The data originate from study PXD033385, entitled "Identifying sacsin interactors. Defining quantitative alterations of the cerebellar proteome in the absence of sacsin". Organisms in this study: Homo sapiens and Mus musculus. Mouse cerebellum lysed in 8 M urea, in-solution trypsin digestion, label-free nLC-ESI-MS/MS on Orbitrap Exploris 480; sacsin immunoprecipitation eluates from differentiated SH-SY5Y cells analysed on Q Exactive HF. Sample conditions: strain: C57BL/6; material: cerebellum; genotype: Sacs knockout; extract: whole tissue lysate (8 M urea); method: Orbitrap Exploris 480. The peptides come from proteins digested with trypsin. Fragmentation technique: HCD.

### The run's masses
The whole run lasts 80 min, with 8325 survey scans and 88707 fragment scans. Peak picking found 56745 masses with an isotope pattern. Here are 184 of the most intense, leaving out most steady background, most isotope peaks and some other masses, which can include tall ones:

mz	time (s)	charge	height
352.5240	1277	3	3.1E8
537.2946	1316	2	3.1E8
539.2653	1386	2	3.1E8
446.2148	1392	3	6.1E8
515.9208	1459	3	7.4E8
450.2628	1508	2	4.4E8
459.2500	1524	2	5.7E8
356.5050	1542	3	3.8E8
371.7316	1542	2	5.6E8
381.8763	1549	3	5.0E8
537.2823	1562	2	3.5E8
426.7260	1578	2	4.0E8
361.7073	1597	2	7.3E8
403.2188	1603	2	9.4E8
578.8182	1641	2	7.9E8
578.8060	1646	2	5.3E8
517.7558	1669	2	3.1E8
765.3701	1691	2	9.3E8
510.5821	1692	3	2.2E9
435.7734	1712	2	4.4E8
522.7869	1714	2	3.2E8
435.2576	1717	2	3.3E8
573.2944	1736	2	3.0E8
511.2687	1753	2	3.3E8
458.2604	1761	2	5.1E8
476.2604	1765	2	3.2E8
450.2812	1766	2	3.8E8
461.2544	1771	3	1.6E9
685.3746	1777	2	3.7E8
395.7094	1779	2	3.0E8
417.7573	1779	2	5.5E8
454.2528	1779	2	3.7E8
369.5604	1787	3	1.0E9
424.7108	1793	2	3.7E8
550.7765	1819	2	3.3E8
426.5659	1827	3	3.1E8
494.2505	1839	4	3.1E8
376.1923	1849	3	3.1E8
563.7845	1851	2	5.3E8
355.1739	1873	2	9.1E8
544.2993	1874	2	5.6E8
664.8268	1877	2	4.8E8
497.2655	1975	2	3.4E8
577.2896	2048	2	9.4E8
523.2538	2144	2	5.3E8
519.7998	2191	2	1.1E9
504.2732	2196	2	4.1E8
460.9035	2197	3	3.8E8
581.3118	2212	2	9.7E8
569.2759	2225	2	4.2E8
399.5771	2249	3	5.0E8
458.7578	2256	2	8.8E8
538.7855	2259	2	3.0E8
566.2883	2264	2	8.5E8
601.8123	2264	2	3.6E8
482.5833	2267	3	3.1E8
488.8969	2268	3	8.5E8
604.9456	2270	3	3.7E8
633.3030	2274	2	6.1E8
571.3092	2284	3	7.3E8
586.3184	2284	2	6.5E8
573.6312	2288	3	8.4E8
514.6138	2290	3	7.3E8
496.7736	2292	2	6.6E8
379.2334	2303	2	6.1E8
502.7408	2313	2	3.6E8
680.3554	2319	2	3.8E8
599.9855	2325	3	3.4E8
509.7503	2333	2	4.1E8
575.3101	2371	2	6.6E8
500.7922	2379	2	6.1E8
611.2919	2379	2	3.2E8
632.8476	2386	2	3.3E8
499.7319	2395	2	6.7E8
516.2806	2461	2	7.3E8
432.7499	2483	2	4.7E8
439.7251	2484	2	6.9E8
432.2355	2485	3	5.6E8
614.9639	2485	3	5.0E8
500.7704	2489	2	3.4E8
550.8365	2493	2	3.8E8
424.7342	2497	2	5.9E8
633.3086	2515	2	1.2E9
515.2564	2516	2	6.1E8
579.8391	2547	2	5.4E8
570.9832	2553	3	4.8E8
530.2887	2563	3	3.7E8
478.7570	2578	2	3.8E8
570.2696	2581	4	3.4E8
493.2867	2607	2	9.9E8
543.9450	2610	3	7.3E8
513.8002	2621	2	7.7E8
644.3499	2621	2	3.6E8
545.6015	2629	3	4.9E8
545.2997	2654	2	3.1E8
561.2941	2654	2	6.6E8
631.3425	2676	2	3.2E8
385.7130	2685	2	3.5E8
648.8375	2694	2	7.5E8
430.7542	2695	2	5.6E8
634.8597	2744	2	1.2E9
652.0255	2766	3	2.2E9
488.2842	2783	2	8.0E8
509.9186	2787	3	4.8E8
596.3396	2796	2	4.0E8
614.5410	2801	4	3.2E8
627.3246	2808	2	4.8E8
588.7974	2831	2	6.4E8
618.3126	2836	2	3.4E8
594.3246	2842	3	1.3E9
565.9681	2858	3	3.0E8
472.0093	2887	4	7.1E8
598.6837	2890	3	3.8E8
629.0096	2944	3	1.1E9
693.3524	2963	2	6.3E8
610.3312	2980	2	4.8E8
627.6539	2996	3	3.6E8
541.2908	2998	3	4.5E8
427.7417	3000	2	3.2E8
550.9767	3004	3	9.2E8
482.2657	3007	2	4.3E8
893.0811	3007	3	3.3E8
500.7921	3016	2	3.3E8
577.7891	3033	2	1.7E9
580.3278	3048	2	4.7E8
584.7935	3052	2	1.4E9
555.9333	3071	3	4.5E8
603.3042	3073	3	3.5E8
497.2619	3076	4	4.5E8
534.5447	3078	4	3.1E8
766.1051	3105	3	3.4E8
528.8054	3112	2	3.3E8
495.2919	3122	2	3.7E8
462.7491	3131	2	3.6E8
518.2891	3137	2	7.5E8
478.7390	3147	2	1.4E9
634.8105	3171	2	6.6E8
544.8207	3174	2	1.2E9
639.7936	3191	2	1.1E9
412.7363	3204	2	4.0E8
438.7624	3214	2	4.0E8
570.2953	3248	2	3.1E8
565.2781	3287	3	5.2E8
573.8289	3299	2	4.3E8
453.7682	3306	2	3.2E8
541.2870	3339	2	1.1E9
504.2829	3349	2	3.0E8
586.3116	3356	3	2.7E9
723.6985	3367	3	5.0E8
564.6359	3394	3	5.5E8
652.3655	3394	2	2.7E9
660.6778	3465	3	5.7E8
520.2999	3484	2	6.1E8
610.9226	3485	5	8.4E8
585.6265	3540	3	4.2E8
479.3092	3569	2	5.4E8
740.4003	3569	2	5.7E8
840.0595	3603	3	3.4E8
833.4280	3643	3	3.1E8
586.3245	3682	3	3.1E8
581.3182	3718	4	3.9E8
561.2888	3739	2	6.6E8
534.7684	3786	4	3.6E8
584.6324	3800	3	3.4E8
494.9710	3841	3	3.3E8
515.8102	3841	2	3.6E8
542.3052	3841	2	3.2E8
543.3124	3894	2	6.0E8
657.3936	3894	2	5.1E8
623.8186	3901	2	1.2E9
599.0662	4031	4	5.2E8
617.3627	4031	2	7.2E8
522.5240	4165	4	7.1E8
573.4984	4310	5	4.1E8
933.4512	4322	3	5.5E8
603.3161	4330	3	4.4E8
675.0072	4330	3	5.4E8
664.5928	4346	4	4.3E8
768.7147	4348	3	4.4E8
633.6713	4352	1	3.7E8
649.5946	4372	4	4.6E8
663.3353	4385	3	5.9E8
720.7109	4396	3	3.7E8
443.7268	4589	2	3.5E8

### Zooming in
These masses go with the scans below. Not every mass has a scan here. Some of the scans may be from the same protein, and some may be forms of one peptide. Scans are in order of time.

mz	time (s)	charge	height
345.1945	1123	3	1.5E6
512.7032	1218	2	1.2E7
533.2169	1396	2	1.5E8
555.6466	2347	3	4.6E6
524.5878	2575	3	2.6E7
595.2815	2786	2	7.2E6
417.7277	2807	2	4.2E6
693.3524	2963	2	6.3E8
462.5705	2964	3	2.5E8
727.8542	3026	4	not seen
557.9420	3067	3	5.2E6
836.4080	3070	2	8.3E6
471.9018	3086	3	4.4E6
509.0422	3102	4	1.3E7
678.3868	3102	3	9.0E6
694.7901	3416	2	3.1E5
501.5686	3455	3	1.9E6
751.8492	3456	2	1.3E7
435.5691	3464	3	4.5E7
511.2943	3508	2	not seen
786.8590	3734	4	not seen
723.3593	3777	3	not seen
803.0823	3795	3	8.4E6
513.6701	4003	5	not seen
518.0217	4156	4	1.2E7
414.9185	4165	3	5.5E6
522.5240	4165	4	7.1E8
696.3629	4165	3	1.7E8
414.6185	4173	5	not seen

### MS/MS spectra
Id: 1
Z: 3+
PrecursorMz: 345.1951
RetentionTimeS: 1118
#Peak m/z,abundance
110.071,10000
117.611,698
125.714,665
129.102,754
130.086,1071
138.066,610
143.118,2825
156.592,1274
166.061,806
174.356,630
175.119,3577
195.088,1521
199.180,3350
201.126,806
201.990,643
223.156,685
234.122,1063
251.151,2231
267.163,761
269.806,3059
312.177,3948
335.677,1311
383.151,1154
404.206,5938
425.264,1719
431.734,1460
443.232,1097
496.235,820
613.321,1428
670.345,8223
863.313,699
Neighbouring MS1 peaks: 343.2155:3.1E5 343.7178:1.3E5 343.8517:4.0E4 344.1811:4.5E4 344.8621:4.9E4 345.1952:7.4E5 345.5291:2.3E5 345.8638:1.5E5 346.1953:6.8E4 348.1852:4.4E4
Putative peptide: ILHGGMIHR
Posterior probability: 99%
Other possibilities: none in contention
Identified fragments:
- Imm-H, 110.071
- y6, 670.345
- y7(2+), 404.206
- y2, 312.177
- y1, 175.119
- a2, 199.180
- y7(3+), 269.806
- internal-LH, 251.151
- y3, 425.264
- internal-HG, 195.088
- y5, 613.321
- y6(2+), 335.677
- y2(2+), 156.592
- internal-HGGM, 383.151
- internal-LH-CO, 223.156

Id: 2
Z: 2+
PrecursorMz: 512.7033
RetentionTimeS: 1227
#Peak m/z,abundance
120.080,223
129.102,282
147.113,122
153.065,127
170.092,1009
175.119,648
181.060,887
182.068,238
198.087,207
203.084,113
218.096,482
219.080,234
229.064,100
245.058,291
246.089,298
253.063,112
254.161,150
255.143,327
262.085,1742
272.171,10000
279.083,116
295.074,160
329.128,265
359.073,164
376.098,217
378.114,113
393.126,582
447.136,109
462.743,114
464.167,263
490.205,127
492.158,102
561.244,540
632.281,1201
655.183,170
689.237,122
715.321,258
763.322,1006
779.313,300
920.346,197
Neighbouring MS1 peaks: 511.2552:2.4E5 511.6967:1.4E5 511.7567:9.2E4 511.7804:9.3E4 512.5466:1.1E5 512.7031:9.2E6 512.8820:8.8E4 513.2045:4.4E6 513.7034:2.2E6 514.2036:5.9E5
Putative peptide: NM[+15.9949]MAACDPR
Posterior probability: 90%
Other possibilities: NMM[+15.9949]AACDPR 10%
These differ only in where the modification sits.
Identified fragments (top candidate):
- y2, 272.171
- b2, 262.085
- y6, 632.281
- y7, 763.322
- y1, 175.119
- b3, 393.126
- y5, 561.244
- y2-NH3, 255.143
- internal-AAC, 246.089
- b2-NH3, 245.058
- b3-CH4SO, 329.128
- b4, 464.167
- b3-NH3, 376.098
- b2-CH4SO, 198.087
- y2-H2O, 254.161
- y4, 490.205
- b7-CH4SO, 689.237
- internal-M[+15.9949]M, 279.083
- internal-MA, 203.084
- b4-NH3, 447.136

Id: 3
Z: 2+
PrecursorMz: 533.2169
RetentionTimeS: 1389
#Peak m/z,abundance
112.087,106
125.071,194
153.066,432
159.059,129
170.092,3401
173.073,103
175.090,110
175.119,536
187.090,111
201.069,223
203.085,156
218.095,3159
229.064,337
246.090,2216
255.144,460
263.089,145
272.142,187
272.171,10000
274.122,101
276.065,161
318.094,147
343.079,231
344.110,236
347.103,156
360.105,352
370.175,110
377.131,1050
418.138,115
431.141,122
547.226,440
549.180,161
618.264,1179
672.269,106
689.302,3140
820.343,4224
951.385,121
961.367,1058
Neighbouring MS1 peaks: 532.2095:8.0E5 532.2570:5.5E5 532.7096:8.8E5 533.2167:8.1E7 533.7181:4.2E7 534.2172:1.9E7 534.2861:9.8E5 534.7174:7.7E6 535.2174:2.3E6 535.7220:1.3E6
Putative peptide: NMMAAC[+57.0215]DPR
Posterior probability: 99%
Other possibilities: none in contention
Identified fragments:
- y2, 272.171
- y7, 820.343
- a2, 218.095
- y6, 689.302
- b2, 246.090
- y5, 618.264
- b3, 377.131
- y1, 175.119
- y2-NH3, 255.144
- y4, 547.226
- b3-NH3, 360.105
- b2-NH3, 229.064
- internal-C[+57.0215]D, 276.065
- internal-MA, 203.085
- internal-AC[+57.0215]D, 347.103
- internal-MM, 263.089
- b4-NH3, 431.141
- y8, 951.385
- internal-AAC[+57.0215]D, 418.138
- internal-MA-CO, 175.090
- y3-NH3, 370.175
- Imm-R-NH3, 112.087
- internal-MAA, 274.122

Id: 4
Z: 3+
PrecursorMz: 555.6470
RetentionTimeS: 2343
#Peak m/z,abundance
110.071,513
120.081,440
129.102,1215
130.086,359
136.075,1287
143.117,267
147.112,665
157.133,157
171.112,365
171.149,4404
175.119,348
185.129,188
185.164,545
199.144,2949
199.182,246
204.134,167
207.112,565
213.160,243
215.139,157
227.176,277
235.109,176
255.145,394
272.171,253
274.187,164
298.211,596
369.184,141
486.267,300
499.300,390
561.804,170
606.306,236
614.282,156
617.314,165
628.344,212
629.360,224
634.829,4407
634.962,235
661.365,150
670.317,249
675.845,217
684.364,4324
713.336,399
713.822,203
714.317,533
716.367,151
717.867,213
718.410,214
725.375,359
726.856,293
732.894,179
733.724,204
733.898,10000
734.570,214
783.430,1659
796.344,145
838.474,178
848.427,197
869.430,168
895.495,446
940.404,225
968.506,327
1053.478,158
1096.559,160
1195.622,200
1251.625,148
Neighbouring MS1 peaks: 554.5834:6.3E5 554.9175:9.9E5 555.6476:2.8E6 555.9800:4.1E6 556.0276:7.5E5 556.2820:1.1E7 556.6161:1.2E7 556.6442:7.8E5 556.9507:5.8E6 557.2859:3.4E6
Putative peptide: VVVVGC[+57.0215]RGPIEINPR
Posterior probability: 99%
Other possibilities: none in contention
Identified fragments:
- y13(2+), 733.898
- y11(2+), 634.829
- a2, 171.149
- y12(2+), 684.364
- b2, 199.144
- y14(2+), 783.430
- b3, 298.211
- y8, 895.495
- y2-NH3, 255.145
- y4, 499.300
- y1, 175.119
- y2, 272.171
- y12-NH3(2+), 675.845
- y5, 628.344
- y7, 838.474
- y11-NH3, 1251.625
- y3-NH3, 369.184

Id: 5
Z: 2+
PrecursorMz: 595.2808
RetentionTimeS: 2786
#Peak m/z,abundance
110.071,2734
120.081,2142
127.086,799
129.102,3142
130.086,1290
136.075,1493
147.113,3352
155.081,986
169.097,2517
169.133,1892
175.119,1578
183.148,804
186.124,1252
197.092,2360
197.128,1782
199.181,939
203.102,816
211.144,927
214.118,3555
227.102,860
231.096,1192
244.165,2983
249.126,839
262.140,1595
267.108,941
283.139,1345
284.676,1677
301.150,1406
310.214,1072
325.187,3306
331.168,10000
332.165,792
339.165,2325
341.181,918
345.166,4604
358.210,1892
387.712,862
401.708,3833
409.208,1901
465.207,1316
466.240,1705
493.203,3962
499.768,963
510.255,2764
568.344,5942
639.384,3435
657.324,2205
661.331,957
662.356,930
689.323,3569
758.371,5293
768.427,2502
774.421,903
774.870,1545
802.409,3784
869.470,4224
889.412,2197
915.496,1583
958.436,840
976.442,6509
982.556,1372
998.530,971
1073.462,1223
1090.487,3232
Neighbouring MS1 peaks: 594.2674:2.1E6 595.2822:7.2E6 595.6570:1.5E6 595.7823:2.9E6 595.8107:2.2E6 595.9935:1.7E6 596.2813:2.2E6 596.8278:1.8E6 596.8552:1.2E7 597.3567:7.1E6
Putative peptide: VNSMTFTFDK
Posterior probability: 99%
Other possibilities: none in contention
Identified fragments:
- y8, 976.442
- y6, 758.371
- b2, 214.118
- y1, 147.113
- y9, 1090.487
- y1-H2O, 129.102
- y4, 510.255
- b2-NH3, 197.092
- y5, 657.324
- y7, 889.412
- Imm-F, 120.081
- y3, 409.208
- y2, 262.140
- b3, 301.150
- b3-H2O, 283.139
- y1-NH3, 130.086
- a2, 186.124
- y9-NH3, 1073.462
- y8-H2O, 958.436

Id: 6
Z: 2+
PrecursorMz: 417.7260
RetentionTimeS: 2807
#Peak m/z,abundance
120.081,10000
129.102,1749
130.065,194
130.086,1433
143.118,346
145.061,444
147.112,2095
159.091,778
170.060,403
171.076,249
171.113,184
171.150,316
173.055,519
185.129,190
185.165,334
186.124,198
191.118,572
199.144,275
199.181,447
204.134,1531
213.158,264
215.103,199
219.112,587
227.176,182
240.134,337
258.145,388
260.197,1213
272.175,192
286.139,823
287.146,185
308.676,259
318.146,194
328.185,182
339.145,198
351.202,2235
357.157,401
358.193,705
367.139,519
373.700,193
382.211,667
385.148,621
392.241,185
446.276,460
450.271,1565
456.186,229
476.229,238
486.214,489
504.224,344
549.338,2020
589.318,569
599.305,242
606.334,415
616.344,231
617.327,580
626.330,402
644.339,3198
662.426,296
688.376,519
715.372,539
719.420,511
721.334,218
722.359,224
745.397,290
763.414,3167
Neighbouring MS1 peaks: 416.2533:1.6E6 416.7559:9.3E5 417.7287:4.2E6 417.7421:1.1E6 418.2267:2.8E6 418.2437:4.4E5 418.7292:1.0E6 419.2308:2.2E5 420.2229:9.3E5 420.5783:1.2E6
Putative peptide: AFST[-18.0106]WLK
Posterior probability: 60%
Other possibilities: AFS[-18.0106]TWLK 30%
These differ only in where the modification sits.
Identified fragments (top candidate):
- Imm-F, 120.081
- y6, 763.414
- y1, 147.112
- y1-H2O, 129.102
- y1-NH3, 130.086
- y2, 260.197
- Imm-W, 159.091
- y6(2+), 382.211
- b2, 219.112
- a2, 191.118
- y3, 446.276
- internal-ST[-18.0106]W, 357.157
- internal-FST[-18.0106]W, 504.224
- y6-H2O, 745.397
- y5(2+), 308.676
- internal-ST[-18.0106], 171.076
- y5, 616.344
- internal-ST[-18.0106]W-H2O, 339.145
- internal-FST[-18.0106], 318.146
- y6-NH3(2+), 373.700

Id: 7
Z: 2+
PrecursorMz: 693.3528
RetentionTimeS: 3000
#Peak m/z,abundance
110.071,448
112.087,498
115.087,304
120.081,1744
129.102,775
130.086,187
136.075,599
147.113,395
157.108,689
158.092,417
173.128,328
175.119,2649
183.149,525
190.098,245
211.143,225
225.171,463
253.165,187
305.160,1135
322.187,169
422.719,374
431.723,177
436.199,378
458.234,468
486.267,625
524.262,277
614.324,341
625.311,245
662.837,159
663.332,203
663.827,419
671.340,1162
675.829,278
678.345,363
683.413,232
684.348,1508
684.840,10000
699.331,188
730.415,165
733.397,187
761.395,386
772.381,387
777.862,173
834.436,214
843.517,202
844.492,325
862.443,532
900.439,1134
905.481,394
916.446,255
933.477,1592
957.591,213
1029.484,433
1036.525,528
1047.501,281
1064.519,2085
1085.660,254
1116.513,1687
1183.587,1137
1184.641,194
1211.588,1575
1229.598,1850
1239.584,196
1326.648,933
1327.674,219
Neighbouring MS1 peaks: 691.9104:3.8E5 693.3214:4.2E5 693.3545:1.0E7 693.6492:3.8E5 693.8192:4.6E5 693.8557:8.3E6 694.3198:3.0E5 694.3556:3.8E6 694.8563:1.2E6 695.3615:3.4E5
Putative peptide: RISEQFTAMFR
Posterior probability: 99%
Other possibilities: none in contention
Identified fragments:
- precursor-NH3(2+), 684.840
- y1, 175.119
- b9, 1064.519
- y10, 1229.598
- Imm-F, 120.081
- y9, 1116.513
- b8, 933.477
- b10, 1211.588
- precursor-H2O(2+), 684.348
- a10, 1183.587
- y2-NH3, 305.160
- y7, 900.439
- y1-H2O, 157.108
- b4, 486.267
- b7, 862.443
- a9, 1036.525
- Imm-R-NH3, 112.087
- b8-H2O(2+), 458.234
- y8, 1029.484
- y1-NH3, 158.092
- a8, 905.481
- y6, 772.381
- b6, 761.395
- y3-NH3, 436.199
- b7-H2O(2+), 422.719
- b5, 614.324
- y4, 524.262
- b8-NH3, 916.446
- y5, 625.311
- b2-NH3, 253.165
- a6, 733.397
- b7(2+), 431.723
- y2, 322.187

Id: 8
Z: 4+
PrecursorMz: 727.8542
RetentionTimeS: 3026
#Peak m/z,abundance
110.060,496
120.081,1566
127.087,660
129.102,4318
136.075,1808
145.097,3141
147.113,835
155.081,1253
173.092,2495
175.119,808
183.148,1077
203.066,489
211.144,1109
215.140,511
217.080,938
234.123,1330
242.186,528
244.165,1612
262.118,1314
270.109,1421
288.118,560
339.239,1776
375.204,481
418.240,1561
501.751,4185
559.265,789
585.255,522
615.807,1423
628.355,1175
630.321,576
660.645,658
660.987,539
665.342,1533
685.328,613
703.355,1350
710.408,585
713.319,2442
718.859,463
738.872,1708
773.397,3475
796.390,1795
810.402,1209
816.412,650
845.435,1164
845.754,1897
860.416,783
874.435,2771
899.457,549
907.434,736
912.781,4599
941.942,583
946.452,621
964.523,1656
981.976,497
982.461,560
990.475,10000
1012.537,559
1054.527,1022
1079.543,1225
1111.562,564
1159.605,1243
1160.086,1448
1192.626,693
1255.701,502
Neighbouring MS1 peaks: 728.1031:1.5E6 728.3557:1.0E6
Putative peptide: ATDSSEPLKPYQDFVIDSREPDATAR
Posterior probability: 99%
Other possibilities: none in contention
Identified fragments:
- y17(2+), 990.475
- y24(3+), 912.781
- y9(2+), 501.751
- y20(3+), 773.397
- a2, 145.097
- y23(3+), 874.435
- b2, 173.092
- Imm-Y, 136.075
- y14(2+), 796.390
- internal-PLK, 339.239
- y13(2+), 738.872
- Imm-F, 120.081
- y4, 418.240
- y12(2+), 665.342
- y11(2+), 615.807
- b3-H2O, 270.109
- y18(3+), 703.355
- b2-H2O, 155.081
- y20(2+), 1159.605
- internal-PL, 211.144
- internal-PL-CO, 183.148
- y18(2+), 1054.527
- internal-TD, 217.080
- y1, 175.119
- y10(2+), 559.265
- y15(2+), 860.416
- y17(3+), 660.645
- y21(3+), 816.412
- y25(3+), 946.452
- y16(2+), 941.942
- y6, 630.321
- b3, 288.118
- internal-LK, 242.186
- y17-NH3(2+), 981.976
- internal-DS, 203.066

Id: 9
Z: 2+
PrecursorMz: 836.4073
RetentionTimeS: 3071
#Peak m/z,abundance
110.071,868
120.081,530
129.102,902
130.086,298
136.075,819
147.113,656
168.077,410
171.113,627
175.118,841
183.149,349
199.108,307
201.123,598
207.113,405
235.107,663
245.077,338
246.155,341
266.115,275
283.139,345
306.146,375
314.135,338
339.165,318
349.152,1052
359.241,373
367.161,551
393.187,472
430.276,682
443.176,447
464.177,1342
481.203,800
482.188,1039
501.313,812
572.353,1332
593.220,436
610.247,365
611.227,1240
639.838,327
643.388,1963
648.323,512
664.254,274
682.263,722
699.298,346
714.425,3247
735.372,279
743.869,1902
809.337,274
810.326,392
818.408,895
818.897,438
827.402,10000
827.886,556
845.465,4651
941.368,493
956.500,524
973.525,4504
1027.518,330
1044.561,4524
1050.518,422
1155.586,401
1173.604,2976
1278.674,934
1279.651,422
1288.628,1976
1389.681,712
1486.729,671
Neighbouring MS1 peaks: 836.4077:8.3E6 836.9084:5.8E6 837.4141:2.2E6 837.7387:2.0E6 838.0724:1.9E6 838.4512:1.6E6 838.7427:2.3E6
Putative peptide: QGPTDEAQMAAAAALAR
Posterior probability: 99%
Other possibilities: none in contention
Identified fragments:
- precursor-H2O(2+), 827.402
- y9, 845.465
- y11, 1044.561
- y10, 973.525
- y8, 714.425
- y12, 1173.604
- y13, 1288.628
- y7, 643.388
- y15(2+), 743.869
- y6, 572.353
- b6-NH3, 611.227
- b5-NH3, 482.188
- y1, 175.118
- y5, 501.313
- b5-H2O, 481.203
- b7-NH3, 682.263
- y14, 1389.681
- y4, 430.276
- y15, 1486.729
- internal-PT-CO, 171.113
- b4-NH3, 367.161
- y10-NH3, 956.500
- b9-NH3, 941.368
- internal-PTDE, 443.176
- b2-H2O, 168.077
- y12-H2O, 1155.586
- b8-NH3, 810.326
- y3, 359.241
- b6-H2O, 610.247
- b7, 699.298
- b3, 283.139
- y2, 246.155
- internal-DE, 245.077
- internal-PTD, 314.135
- internal-PT, 199.108
- b3-NH3, 266.115
- b8-H2O, 809.337

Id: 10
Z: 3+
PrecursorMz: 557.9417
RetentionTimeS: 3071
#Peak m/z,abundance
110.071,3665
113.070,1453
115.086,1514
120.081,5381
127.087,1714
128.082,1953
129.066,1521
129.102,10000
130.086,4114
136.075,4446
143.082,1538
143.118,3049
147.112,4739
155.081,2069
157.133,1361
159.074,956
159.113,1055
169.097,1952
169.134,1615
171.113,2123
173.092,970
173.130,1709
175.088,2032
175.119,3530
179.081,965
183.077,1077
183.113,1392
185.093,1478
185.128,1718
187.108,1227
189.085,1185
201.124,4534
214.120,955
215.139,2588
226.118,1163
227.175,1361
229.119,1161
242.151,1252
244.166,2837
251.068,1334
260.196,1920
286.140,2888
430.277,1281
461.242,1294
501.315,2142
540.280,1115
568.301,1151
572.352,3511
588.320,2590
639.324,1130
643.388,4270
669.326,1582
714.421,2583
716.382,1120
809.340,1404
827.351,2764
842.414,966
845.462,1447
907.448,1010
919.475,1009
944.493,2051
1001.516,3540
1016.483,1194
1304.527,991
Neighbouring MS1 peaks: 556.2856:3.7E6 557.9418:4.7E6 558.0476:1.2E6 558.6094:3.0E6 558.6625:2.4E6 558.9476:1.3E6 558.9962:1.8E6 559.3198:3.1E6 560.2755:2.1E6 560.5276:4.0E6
Same neutral mass as scan 9, in a different charge state and at about the same time. The peaks in common include that scan's y1, y4, y5, y6, y7, y8 and y9.
Putative peptide: QGPTDEAQMAAAAALAR
Posterior probability: 90%
Other possibilities: none in contention
Identified fragments:
- y7, 643.388
- y1, 175.119
- y6, 572.352
- b8, 827.351
- y8, 714.421
- y5, 501.315
- y9, 845.462
- b8-H2O, 809.340
- y4, 430.277

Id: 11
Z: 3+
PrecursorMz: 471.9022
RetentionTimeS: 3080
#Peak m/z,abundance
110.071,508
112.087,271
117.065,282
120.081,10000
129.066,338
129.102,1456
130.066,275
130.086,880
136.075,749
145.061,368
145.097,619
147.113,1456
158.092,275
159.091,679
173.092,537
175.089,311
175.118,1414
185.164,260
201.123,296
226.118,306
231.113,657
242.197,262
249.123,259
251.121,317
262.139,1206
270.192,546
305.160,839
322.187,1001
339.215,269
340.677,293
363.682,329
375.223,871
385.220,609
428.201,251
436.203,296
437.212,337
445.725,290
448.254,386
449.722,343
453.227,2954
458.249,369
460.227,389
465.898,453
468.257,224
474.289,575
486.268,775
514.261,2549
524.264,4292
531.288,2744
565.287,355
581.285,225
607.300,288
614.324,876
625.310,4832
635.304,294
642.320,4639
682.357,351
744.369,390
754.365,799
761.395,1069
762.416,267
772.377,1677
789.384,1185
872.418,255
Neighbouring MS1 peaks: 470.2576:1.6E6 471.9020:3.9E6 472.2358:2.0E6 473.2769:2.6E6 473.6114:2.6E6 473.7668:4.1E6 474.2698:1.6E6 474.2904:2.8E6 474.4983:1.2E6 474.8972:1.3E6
Compared with scan 7, this peptide measures about 27.99 Da heavier. Shared peaks include scan 7's y1, y2, y4, y5 and y6. Moved by the same mass, divided by the ion's charge: scan 7's b4 to 514.261, b5 to 642.320, b6 to 789.384, b7(2+) to 445.725.
Putative peptide: RIS[+27.9949]EQFTAMFR
Posterior probability: 85%
Other possibilities: anything else 15%
Identified fragments:
- Imm-F, 120.081
- y5, 625.310
- b5, 642.320
- y4, 524.264
- y3, 453.227
- b4, 514.261
- y6, 772.377
- y1, 175.118
- b6, 789.384
- a6, 761.395
- y2, 322.187
- a5, 614.324
- y2-NH3, 305.160
- y6-H2O, 754.365
- a4, 486.268
- internal-TA-CO, 145.097
- b3, 385.220
- b2, 270.192
- internal-TA, 173.092
- precursor-H2O(3+), 465.898
- b7-NH3(2+), 437.212
- y3-NH3, 436.203
- b7(2+), 445.725
- y5-H2O, 607.300
- y1-NH3, 158.092
- Imm-R-NH3, 112.087
- a2, 242.197
- b4-NH3(2+), 249.123
- b7-H2O, 872.418

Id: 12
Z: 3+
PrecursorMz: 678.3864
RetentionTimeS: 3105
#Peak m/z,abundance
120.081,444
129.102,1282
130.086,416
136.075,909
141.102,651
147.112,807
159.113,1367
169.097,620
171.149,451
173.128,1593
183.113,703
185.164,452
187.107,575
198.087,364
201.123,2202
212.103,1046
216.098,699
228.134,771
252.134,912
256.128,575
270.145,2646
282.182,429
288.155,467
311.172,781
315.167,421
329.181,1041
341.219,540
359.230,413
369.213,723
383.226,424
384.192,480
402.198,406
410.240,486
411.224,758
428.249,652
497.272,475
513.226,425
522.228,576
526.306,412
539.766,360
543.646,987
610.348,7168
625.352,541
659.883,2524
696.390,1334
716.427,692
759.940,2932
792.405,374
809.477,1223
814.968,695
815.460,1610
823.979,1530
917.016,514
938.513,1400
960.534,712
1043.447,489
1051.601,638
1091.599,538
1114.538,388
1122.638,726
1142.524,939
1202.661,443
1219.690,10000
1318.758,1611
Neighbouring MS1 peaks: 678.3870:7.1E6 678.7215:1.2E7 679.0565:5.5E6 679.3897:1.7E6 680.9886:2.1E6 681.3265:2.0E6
Putative peptide: ISSVQSIVPALEIANAHRK
Posterior probability: 99%
Other possibilities: none in contention
Identified fragments:
- y11, 1219.690
- y11(2+), 610.348
- y14(2+), 759.940
- b3-H2O, 270.145
- y12(2+), 659.883
- b2, 201.123
- y12, 1318.758
- y15-NH3(2+), 815.460
- a2, 173.128
- y8, 938.513
- internal-SV-CO, 159.113
- y6, 696.390
- y1-H2O, 129.102
- y7, 809.477
- internal-QSI, 329.181
- y1, 147.112
- internal-QSI-H2O, 311.172
- internal-VQ, 228.134
- internal-PALE, 411.224
- y10, 1122.638
- b4-H2O, 369.213
- y18(2+), 960.534
- b2-H2O, 183.113
- internal-QS, 216.098
- y15-H2O(2+), 814.968
- y13(2+), 716.427
- internal-VQSI, 428.249
- internal-PA-CO, 141.102
- y9, 1051.601
- internal-PA, 169.097
- internal-SV, 187.107
- y5, 625.352
- y17(2+), 917.016
- b5-H2O, 497.272
- b3, 288.155
- y11-NH3, 1202.661
- internal-PAL, 282.182
- internal-SVQ, 315.167
- y1-NH3, 130.086
- y9(2+), 526.306
- internal-SSVQ, 402.198
- internal-QS-H2O, 198.087

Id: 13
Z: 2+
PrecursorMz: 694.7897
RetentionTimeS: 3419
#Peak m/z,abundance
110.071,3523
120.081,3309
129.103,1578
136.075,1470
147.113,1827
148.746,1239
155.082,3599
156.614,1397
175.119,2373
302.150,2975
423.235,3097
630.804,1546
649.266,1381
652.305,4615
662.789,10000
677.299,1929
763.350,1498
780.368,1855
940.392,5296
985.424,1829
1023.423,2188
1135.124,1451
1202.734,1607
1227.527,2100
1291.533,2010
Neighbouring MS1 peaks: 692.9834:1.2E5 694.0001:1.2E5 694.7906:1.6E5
Putative peptide: no confident match

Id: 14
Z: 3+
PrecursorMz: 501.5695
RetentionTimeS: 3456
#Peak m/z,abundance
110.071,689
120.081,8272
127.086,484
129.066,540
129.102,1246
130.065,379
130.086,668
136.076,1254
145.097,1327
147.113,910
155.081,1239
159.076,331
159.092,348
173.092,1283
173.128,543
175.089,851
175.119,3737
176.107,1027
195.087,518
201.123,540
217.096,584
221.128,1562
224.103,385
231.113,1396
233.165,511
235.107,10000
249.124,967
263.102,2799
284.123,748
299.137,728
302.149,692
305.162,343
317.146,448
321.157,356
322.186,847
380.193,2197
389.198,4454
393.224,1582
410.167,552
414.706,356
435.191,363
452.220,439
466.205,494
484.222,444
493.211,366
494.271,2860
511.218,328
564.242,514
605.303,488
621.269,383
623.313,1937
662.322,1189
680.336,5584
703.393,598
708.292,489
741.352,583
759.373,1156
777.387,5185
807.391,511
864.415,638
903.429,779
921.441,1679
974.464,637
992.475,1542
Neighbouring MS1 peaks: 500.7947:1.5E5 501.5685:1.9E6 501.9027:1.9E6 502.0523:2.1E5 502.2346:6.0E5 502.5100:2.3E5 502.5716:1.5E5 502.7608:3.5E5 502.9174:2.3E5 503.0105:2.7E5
Putative peptide: DFFTAGSPGETAFR
Posterior probability: 99%
Other possibilities: none in contention
Identified fragments:
- a2, 235.107
- Imm-F, 120.081
- y6, 680.336
- y7, 777.387
- y7(2+), 389.198
- y1, 175.119
- y4, 494.271
- b2, 263.102
- y7-H2O(2+), 380.193
- y5, 623.313
- y9, 921.441
- y3, 393.224
- internal-FT-CO, 221.128
- y10, 992.475
- internal-FT-H2O, 231.113
- internal-TA-CO, 145.097
- internal-TA, 173.092
- internal-PG, 155.081
- y6-H2O, 662.322
- y7-H2O, 759.373
- internal-FT, 249.124
- y2, 322.186
- y9-H2O, 903.429
- internal-PGE, 284.123
- y8, 864.415
- y10-H2O, 974.464
- b3, 410.167
- internal-AG, 129.066
- b5-H2O, 564.242
- b7-H2O, 708.292
- y5-H2O, 605.303
- internal-PG-CO, 127.086
- internal-TAGS, 317.146
- y9-H2O(2+), 452.220
- b6-H2O, 621.269
- b4-H2O, 493.211
- y2-NH3, 305.162
- b4, 511.218

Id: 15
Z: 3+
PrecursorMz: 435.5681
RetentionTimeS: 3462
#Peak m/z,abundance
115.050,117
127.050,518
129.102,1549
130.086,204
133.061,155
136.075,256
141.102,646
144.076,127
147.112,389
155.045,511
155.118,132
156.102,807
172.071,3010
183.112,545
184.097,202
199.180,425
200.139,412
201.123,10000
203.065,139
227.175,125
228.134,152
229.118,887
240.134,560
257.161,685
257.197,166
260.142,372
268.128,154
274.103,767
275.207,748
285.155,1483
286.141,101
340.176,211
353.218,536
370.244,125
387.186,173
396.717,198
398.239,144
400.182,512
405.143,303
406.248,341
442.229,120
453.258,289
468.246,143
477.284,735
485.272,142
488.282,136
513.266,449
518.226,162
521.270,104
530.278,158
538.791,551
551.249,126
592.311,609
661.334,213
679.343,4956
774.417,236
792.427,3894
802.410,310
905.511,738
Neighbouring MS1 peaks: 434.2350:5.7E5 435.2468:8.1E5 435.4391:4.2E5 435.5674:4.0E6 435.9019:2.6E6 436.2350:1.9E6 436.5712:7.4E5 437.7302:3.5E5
Putative peptide: DIGNIISDAMKK
Posterior probability: 99%
Other possibilities: none in contention
Identified fragments:
- a2, 201.123
- y6, 679.343
- y7, 792.427
- internal-GN, 172.071
- y1-H2O, 129.102
- internal-IGN, 285.155
- b2, 229.118
- internal-SDA, 274.103
- y2, 275.207
- y8, 905.511
- y4, 477.284
- y5, 592.311
- y10(2+), 538.791
- b4, 400.182
- b5, 513.266
- internal-II-CO, 199.180
- internal-NI-CO, 200.139
- y1, 147.112
- internal-MK, 260.142
- y3, 406.248
- internal-SDAM, 405.143
- y8(2+), 453.258
- y7-H2O, 774.417
- y6-H2O, 661.334
- y6(2+), 340.176
- y1-NH3, 130.086
- y7(2+), 396.717
- internal-ISDA, 387.186
- y2-H2O, 257.197
- y10-NH3(2+), 530.278
- b3-H2O, 268.128
- internal-NI, 228.134
- internal-IGNI, 398.239
- a5, 485.272
- internal-SD, 203.065
- internal-GN-CO, 144.076
- internal-II, 227.175
- b3, 286.141

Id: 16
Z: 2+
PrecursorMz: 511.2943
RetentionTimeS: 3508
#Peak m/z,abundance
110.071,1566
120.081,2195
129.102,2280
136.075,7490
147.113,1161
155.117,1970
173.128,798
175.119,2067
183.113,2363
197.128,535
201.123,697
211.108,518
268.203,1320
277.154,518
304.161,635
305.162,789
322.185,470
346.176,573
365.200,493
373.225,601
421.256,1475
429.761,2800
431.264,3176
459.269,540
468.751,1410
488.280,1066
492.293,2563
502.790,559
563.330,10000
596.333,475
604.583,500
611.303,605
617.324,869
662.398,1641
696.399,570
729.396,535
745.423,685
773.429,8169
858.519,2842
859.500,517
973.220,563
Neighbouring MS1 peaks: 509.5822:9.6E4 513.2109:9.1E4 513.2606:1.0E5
Putative peptide: YLT[-18.0106]VAAVFR
Posterior probability: 90%
Other possibilities: none in contention
Identified fragments:
- y5, 563.330
- Imm-Y, 136.075
- y8, 858.519
- y8(2+), 429.761
- y4, 492.293
- internal-T[-18.0106]V, 183.113
- Imm-F, 120.081
- y1, 175.119
- internal-T[-18.0106]V-CO, 155.117
- y6, 662.398
- y3, 421.256
- y2-NH3, 305.162
- y7(2+), 373.225
- internal-LT[-18.0106], 197.128
- b2, 277.154
- y2, 322.185

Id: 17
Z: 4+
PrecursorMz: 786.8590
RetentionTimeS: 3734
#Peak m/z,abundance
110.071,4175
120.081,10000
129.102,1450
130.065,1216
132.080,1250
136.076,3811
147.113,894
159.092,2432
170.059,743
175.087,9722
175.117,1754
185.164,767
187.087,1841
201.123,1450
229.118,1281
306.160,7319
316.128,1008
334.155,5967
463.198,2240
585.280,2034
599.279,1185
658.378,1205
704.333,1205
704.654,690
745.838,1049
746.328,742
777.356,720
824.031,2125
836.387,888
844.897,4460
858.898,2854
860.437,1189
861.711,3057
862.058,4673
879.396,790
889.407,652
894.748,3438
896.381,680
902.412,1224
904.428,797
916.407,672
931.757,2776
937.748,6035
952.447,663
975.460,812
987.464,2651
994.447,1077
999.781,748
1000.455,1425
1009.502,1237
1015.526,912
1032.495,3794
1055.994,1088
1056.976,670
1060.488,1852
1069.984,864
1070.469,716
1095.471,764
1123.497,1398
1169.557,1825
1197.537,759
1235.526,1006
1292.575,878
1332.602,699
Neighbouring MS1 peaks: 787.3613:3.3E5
Putative peptide: FWEVIS[+27.9949]DEHGIDPTGTYHGDSDLQLER
Posterior probability: 85%
Other possibilities: anything else 15%
Identified fragments:
- Imm-F, 120.081
- a2, 306.160
- y25(3+), 937.748
- b2, 334.155
- y15(2+), 844.897
- Imm-H, 110.071
- Imm-Y, 136.076
- y9, 1032.495
- y24(3+), 894.748
- y23(3+), 861.711
- y18(2+), 987.464
- Imm-W, 159.092
- b3, 463.198
- y22(3+), 824.031
- y10(2+), 585.280
- y10, 1169.557
- y1, 175.117
- internal-EV-CO, 201.123
- internal-EV, 229.118
- y16(2+), 902.412
- y5, 658.378
- y19(3+), 704.333
- y7, 860.437
- y19(2+), 1055.994
- y13(2+), 745.838
- internal-WE, 316.128
- y22(2+), 1235.526
- y15-NH3(2+), 836.387
- y8, 975.460
- y26(3+), 999.781
- b13(2+), 777.356
- y11, 1332.602
- b18(2+), 1056.976

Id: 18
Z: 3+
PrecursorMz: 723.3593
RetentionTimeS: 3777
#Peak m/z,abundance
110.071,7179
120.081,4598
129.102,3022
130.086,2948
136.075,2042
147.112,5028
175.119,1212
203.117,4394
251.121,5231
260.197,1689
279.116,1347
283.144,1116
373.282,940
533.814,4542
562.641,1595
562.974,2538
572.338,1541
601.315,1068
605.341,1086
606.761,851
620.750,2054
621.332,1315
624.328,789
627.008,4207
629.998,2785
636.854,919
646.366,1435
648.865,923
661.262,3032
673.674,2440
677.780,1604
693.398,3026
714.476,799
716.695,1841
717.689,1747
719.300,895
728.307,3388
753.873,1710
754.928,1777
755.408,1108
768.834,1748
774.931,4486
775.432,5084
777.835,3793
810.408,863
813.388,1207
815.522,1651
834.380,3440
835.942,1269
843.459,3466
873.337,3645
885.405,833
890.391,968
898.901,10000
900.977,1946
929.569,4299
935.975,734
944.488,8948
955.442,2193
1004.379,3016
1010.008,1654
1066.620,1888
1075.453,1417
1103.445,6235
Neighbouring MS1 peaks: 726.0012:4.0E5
Putative peptide: FMSDHYLEVLREPAVFGR with an M+2 precursor
Posterior probability: 90%
Other possibilities: none in contention
Identified fragments:
- y16(2+), 944.488
- Imm-H, 110.071
- a2, 251.121
- y13(2+) M+1, 775.432
- Imm-F, 120.081
- y13(2+), 774.931
- y14(2+), 843.459
- y12(2+), 693.398
- y16(3+), 629.998
- y17(3+), 673.674
- Imm-Y, 136.075
- y15(2+), 900.977
- precursor-H2O(3+), 716.695
- y17(2+), 1010.008
- y10(2+), 572.338
- y6, 646.366
- b2, 279.116
- y1, 175.119
- y11(2+), 636.854
- y16-NH3(2+), 935.975

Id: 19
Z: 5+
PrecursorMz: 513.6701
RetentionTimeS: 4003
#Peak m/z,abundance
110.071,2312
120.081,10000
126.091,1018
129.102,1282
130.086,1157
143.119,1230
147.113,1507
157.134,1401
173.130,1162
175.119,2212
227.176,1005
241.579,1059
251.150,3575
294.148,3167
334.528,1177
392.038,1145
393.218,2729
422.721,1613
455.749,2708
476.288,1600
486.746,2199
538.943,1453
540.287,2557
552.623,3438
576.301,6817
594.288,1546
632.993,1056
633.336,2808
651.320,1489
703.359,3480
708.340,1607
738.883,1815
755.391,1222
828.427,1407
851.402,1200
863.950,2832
Putative peptide: LHDVELHQVAERVEALGQFVM[+15.9949]K
Posterior probability: 99%
Other possibilities: none in contention
Identified fragments:
- Imm-F, 120.081
- b15(3+), 576.301
- b2, 251.150
- y12-NH3(2+), 703.359
- b14(3+), 552.623
- y2, 294.148
- b15(2+), 863.950
- y3, 393.218
- y4, 540.287
- Imm-H, 110.071
- b8(2+), 486.746
- y13-NH3(2+), 738.883
- b7(2+), 422.721
- y6-NH3, 708.340
- y4-CH4SO, 476.288
- b5, 594.288
- y1, 147.113
- y5-NH3, 651.320
- b14(2+), 828.427
- y1-H2O, 129.102
- b13-NH3(2+), 755.391
- y1-NH3, 130.086
- b17(3+), 632.993

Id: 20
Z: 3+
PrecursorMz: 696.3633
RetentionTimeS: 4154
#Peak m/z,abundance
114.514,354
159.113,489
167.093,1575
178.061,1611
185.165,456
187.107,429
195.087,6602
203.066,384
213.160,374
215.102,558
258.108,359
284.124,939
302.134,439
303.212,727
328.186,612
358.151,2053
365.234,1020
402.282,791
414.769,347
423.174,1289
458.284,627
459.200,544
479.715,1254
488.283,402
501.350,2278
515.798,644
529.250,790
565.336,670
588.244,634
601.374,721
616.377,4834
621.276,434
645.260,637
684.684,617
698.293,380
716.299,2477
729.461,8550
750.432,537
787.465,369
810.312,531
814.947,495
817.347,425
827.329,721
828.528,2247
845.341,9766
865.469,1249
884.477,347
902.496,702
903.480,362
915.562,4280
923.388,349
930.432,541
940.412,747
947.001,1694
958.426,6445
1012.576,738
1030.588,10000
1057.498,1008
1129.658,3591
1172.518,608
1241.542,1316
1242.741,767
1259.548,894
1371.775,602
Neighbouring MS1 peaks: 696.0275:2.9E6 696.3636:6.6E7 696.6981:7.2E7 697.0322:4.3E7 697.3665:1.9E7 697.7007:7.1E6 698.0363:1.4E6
Putative peptide: GHYTEGAELVDSVLDVVRK
Posterior probability: 99%
Other possibilities: none in contention
Identified fragments:
- y9, 1030.588
- b8, 845.341
- y6, 729.461
- b2, 195.087
- b9, 958.426
- y5, 616.377
- y8, 915.562
- y10, 1129.658
- b7, 716.299
- y4, 501.350
- y7, 828.528
- b3, 358.151
- y17(2+), 947.001
- a2, 167.093
- b12-H2O, 1241.542
- b8(2+), 423.174
- b9(2+), 479.715
- y16(2+), 865.469
- y6(2+), 365.234
- b10, 1057.498
- internal-VDS-H2O, 284.124
- b12, 1259.548
- y3, 402.282
- b10(2+), 529.250
- y11, 1242.741
- b9-H2O, 940.412
- y9-H2O, 1012.576
- y2, 303.212
- b8-H2O, 827.329
- y10(2+), 565.336
- y9(2+), 515.798
- b6, 645.260
- b5, 588.244
- y8(2+), 458.284
- internal-LVD, 328.186
- b11, 1172.518
- y12, 1371.775
- internal-VD, 215.102
- b4, 459.200
- a9, 930.432
- y14(2+), 750.432
- y15(2+), 814.947
- internal-SV-CO, 159.113
- internal-LV-CO, 185.165
- internal-VDS, 302.134
- b12-H2O(2+), 621.276
- internal-SV, 187.107
- a8, 817.347
- internal-DS, 203.066
- b7-H2O, 698.293
- internal-LV, 213.160
- internal-EGA, 258.108
- y7(2+), 414.769

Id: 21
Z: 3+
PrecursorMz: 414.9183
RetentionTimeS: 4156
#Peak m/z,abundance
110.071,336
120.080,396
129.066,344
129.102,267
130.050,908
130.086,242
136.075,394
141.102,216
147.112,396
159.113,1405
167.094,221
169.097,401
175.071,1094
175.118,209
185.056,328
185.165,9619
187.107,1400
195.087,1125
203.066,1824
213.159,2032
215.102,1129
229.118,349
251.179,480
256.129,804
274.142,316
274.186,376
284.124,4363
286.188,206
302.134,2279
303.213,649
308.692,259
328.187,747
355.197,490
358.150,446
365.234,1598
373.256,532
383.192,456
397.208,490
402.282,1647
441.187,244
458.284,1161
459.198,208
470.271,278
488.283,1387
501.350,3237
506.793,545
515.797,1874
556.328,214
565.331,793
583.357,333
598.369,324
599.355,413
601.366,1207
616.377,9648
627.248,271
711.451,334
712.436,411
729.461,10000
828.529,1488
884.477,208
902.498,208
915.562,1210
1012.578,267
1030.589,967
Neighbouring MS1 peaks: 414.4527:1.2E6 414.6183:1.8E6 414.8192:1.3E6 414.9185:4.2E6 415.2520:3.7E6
Against scan 20, this peptide measures about 844.33 Da lighter. The two peak together, so the shorter may have broken off the longer in the ion source. Recurring here: scan 20's y6, y6(2+), y7, y8, y8(2+), y9, y9(2+) and y10(2+). Moved by the same mass: scan 20's b10 to 213.159 (b2 here), b11 to 328.187 (b3 here).
Putative peptide: LVDSVLDVVRK
Posterior probability: 99%
Other possibilities: none in contention
Identified fragments:
- y6, 729.461
- y5, 616.377
- a2, 185.165
- internal-VDS-H2O, 284.124
- y4, 501.350
- internal-VDS, 302.134
- b2, 213.159
- y9(2+), 515.797
- internal-DS, 203.066
- y3, 402.282
- y6(2+), 365.234
- y7, 828.529
- internal-SV-CO, 159.113
- internal-SV, 187.107
- y8, 915.562
- y8(2+), 458.284
- internal-VD, 215.102
- internal-DS-CO, 175.071
- y9, 1030.589
- y10(2+), 565.331
- b3, 328.187
- y2, 303.213
- y9-H2O(2+), 506.793
- b4-H2O, 397.208
- y4(2+), 251.179
- y5-NH3, 599.355
- y6-NH3, 712.436
- internal-SV-H2O, 169.097
- y1, 147.112
- internal-LD, 229.118
- y6-H2O, 711.451
- internal-DS-H2O, 185.056
- y5-H2O, 598.369
- internal-DVVR, 470.271
- y1-H2O, 129.102
- y9-H2O, 1012.578
- y5(2+), 308.692
- y1-NH3, 130.086
- y10-H2O(2+), 556.328
- y2-NH3, 286.188

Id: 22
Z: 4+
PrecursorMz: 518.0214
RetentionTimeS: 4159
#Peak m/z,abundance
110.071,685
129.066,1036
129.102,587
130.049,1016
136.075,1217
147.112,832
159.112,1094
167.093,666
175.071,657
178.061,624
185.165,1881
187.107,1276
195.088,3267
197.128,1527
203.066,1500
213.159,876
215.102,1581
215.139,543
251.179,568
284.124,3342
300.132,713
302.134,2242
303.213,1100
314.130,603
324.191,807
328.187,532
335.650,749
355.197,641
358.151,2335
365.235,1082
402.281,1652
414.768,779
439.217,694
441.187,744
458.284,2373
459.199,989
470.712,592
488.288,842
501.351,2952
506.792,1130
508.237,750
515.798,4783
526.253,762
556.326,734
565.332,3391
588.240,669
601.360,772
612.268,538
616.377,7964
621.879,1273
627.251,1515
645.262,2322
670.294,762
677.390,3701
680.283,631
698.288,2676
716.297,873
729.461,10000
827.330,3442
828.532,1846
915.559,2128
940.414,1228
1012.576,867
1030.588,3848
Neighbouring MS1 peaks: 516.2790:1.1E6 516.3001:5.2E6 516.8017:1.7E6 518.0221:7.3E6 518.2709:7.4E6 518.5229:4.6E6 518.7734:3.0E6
Putative peptide: unassigned

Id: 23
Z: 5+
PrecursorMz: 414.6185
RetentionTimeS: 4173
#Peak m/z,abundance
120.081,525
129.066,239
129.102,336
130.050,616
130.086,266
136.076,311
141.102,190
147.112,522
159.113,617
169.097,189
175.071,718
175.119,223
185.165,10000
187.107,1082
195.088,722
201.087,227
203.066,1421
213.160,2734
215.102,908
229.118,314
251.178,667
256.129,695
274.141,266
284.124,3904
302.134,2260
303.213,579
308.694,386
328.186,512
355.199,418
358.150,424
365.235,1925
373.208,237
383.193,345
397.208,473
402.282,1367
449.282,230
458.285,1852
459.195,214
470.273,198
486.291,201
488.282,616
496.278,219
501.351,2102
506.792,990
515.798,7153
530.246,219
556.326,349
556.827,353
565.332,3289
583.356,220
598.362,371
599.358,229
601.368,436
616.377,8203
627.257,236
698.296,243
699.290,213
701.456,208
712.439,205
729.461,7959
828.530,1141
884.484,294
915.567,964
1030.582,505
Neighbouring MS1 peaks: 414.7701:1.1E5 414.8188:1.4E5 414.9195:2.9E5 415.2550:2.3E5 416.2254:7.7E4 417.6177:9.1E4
Compared with scan 20, the neutral mass is about 18.01 Da lighter. Shared peaks include scan 20's y6, y6(2+), y7, y8, y8(2+), y9, y9(2+) and y10(2+). Moved by the same mass: scan 20's b6 to 627.257, b7 to 698.296.
Putative peptide: GHYTE[-18.0106]GAELVDSVLDVVRK
Posterior probability: 55%
Other possibilities: GHYT[-18.0106]EGAELVDSVLDVVRK 25%; GHYTEGAE[-18.0106]LVDSVLDVVRK 10%
These differ only in where the modification sits.
Identified fragments (top candidate):
- internal-LV-CO, 185.165
- y5, 616.377
- y6, 729.461
- y9(2+), 515.798
- internal-VDS-H2O, 284.124
- y10(2+), 565.332
- internal-LV, 213.160
- internal-VDS, 302.134
- y4, 501.351
- y6(2+), 365.235
- y8(2+), 458.285
- internal-DS, 203.066
- y3, 402.282
- y7, 828.530
- internal-SV, 187.107
- y9-H2O(2+), 506.792
- y8, 915.567
- internal-VD, 215.102
- b2, 195.088
- internal-DS-CO, 175.071
- y4(2+), 251.178
- internal-SV-CO, 159.113
- y2, 303.213
- y1, 147.112
- internal-LVD, 328.186
- y9, 1030.582
- b3, 358.150
- y5(2+), 308.694
- y5-H2O, 598.362
- y10-H2O(2+) M+1, 556.827
- y10-H2O(2+), 556.326
- y1-H2O, 129.102
- internal-LD, 229.118
- Imm-Y, 136.076
- y1-NH3, 130.086
- b7, 698.296
- internal-GA, 129.066
- b6, 627.257
- y8-H2O(2+), 449.282
- internal-AE, 201.087
- b4, 459.195
- y6-NH3, 712.439
- internal-DVVR, 470.273
- internal-SV-H2O, 169.097

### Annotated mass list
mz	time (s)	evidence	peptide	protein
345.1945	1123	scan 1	ILHGGMIHR	Mpp1
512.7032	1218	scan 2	NM[+15.9949]MAACDPR (site uncertain)	Tubb4b (or a close relative)
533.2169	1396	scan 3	NMMAAC[+57.0215]DPR	Tubb4b (or a close relative)
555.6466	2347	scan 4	VVVVGC[+57.0215]RGPIEINPR	Cryz
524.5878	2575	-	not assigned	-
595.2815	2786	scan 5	VNSMTFTFDK	Nomo1
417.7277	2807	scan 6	AFST[-18.0106]WLK (site uncertain)	Msn
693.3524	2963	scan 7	RISEQFTAMFR	Tubb4b (or a close relative)
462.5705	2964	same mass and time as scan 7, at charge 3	RISEQFTAMFR	Tubb4b (or a close relative)
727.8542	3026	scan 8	ATDSSEPLKPYQDFVIDSREPDATAR	Trnt1
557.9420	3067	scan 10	QGPTDEAQMAAAAALAR	Ubxn6
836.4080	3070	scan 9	QGPTDEAQMAAAAALAR	Ubxn6
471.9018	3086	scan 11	RIS[+27.9949]EQFTAMFR	Tubb4b (or a close relative)
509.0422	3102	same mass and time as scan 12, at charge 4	ISSVQSIVPALEIANAHRK	Hspd1
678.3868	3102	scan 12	ISSVQSIVPALEIANAHRK	Hspd1
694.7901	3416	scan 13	not assigned	-
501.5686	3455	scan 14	DFFTAGSPGETAFR	Opa1
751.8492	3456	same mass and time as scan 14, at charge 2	DFFTAGSPGETAFR	Opa1
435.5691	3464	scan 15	DIGNIISDAMKK	Hspd1
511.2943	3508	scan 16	YLT[-18.0106]VAAVFR	Tubb4b (or a close relative)
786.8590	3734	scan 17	FWEVIS[+27.9949]DEHGIDPTGTYHGDSDLQLER	Tubb4b (or a close relative)
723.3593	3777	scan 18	FMSDHYLEVLREPAVFGR with an M+2 precursor	Kbtbd11
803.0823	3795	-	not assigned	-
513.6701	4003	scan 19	LHDVELHQVAERVEALGQFVM[+15.9949]K	Gnb5
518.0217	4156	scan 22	not assigned	-
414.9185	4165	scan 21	LVDSVLDVVRK	Tubb4b (or a close relative)
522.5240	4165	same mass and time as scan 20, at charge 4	GHYTEGAELVDSVLDVVRK	Tubb4b (or a close relative)
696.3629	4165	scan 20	GHYTEGAELVDSVLDVVRK	Tubb4b (or a close relative)
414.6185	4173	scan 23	GHYTE[-18.0106]GAELVDSVLDVVRK (site uncertain)	Tubb4b (or a close relative)

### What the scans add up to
- Scans 2, 3, 7, 11, 16, 17, 20, 21 and 23: 6 peptides of Tubulin beta-4B chain (Tubb4b, P68372). These scans cover residues 20-46, 104-122, 298-306, 310-318 and 380-390 of its 445 residues. Each could also come from a close relative.
- Scans 12 and 15: 2 peptides of 60 kDa heat shock protein, mitochondrial (Hspd1, P63038). These scans cover residues 181-192 and 251-269 of its 573 residues.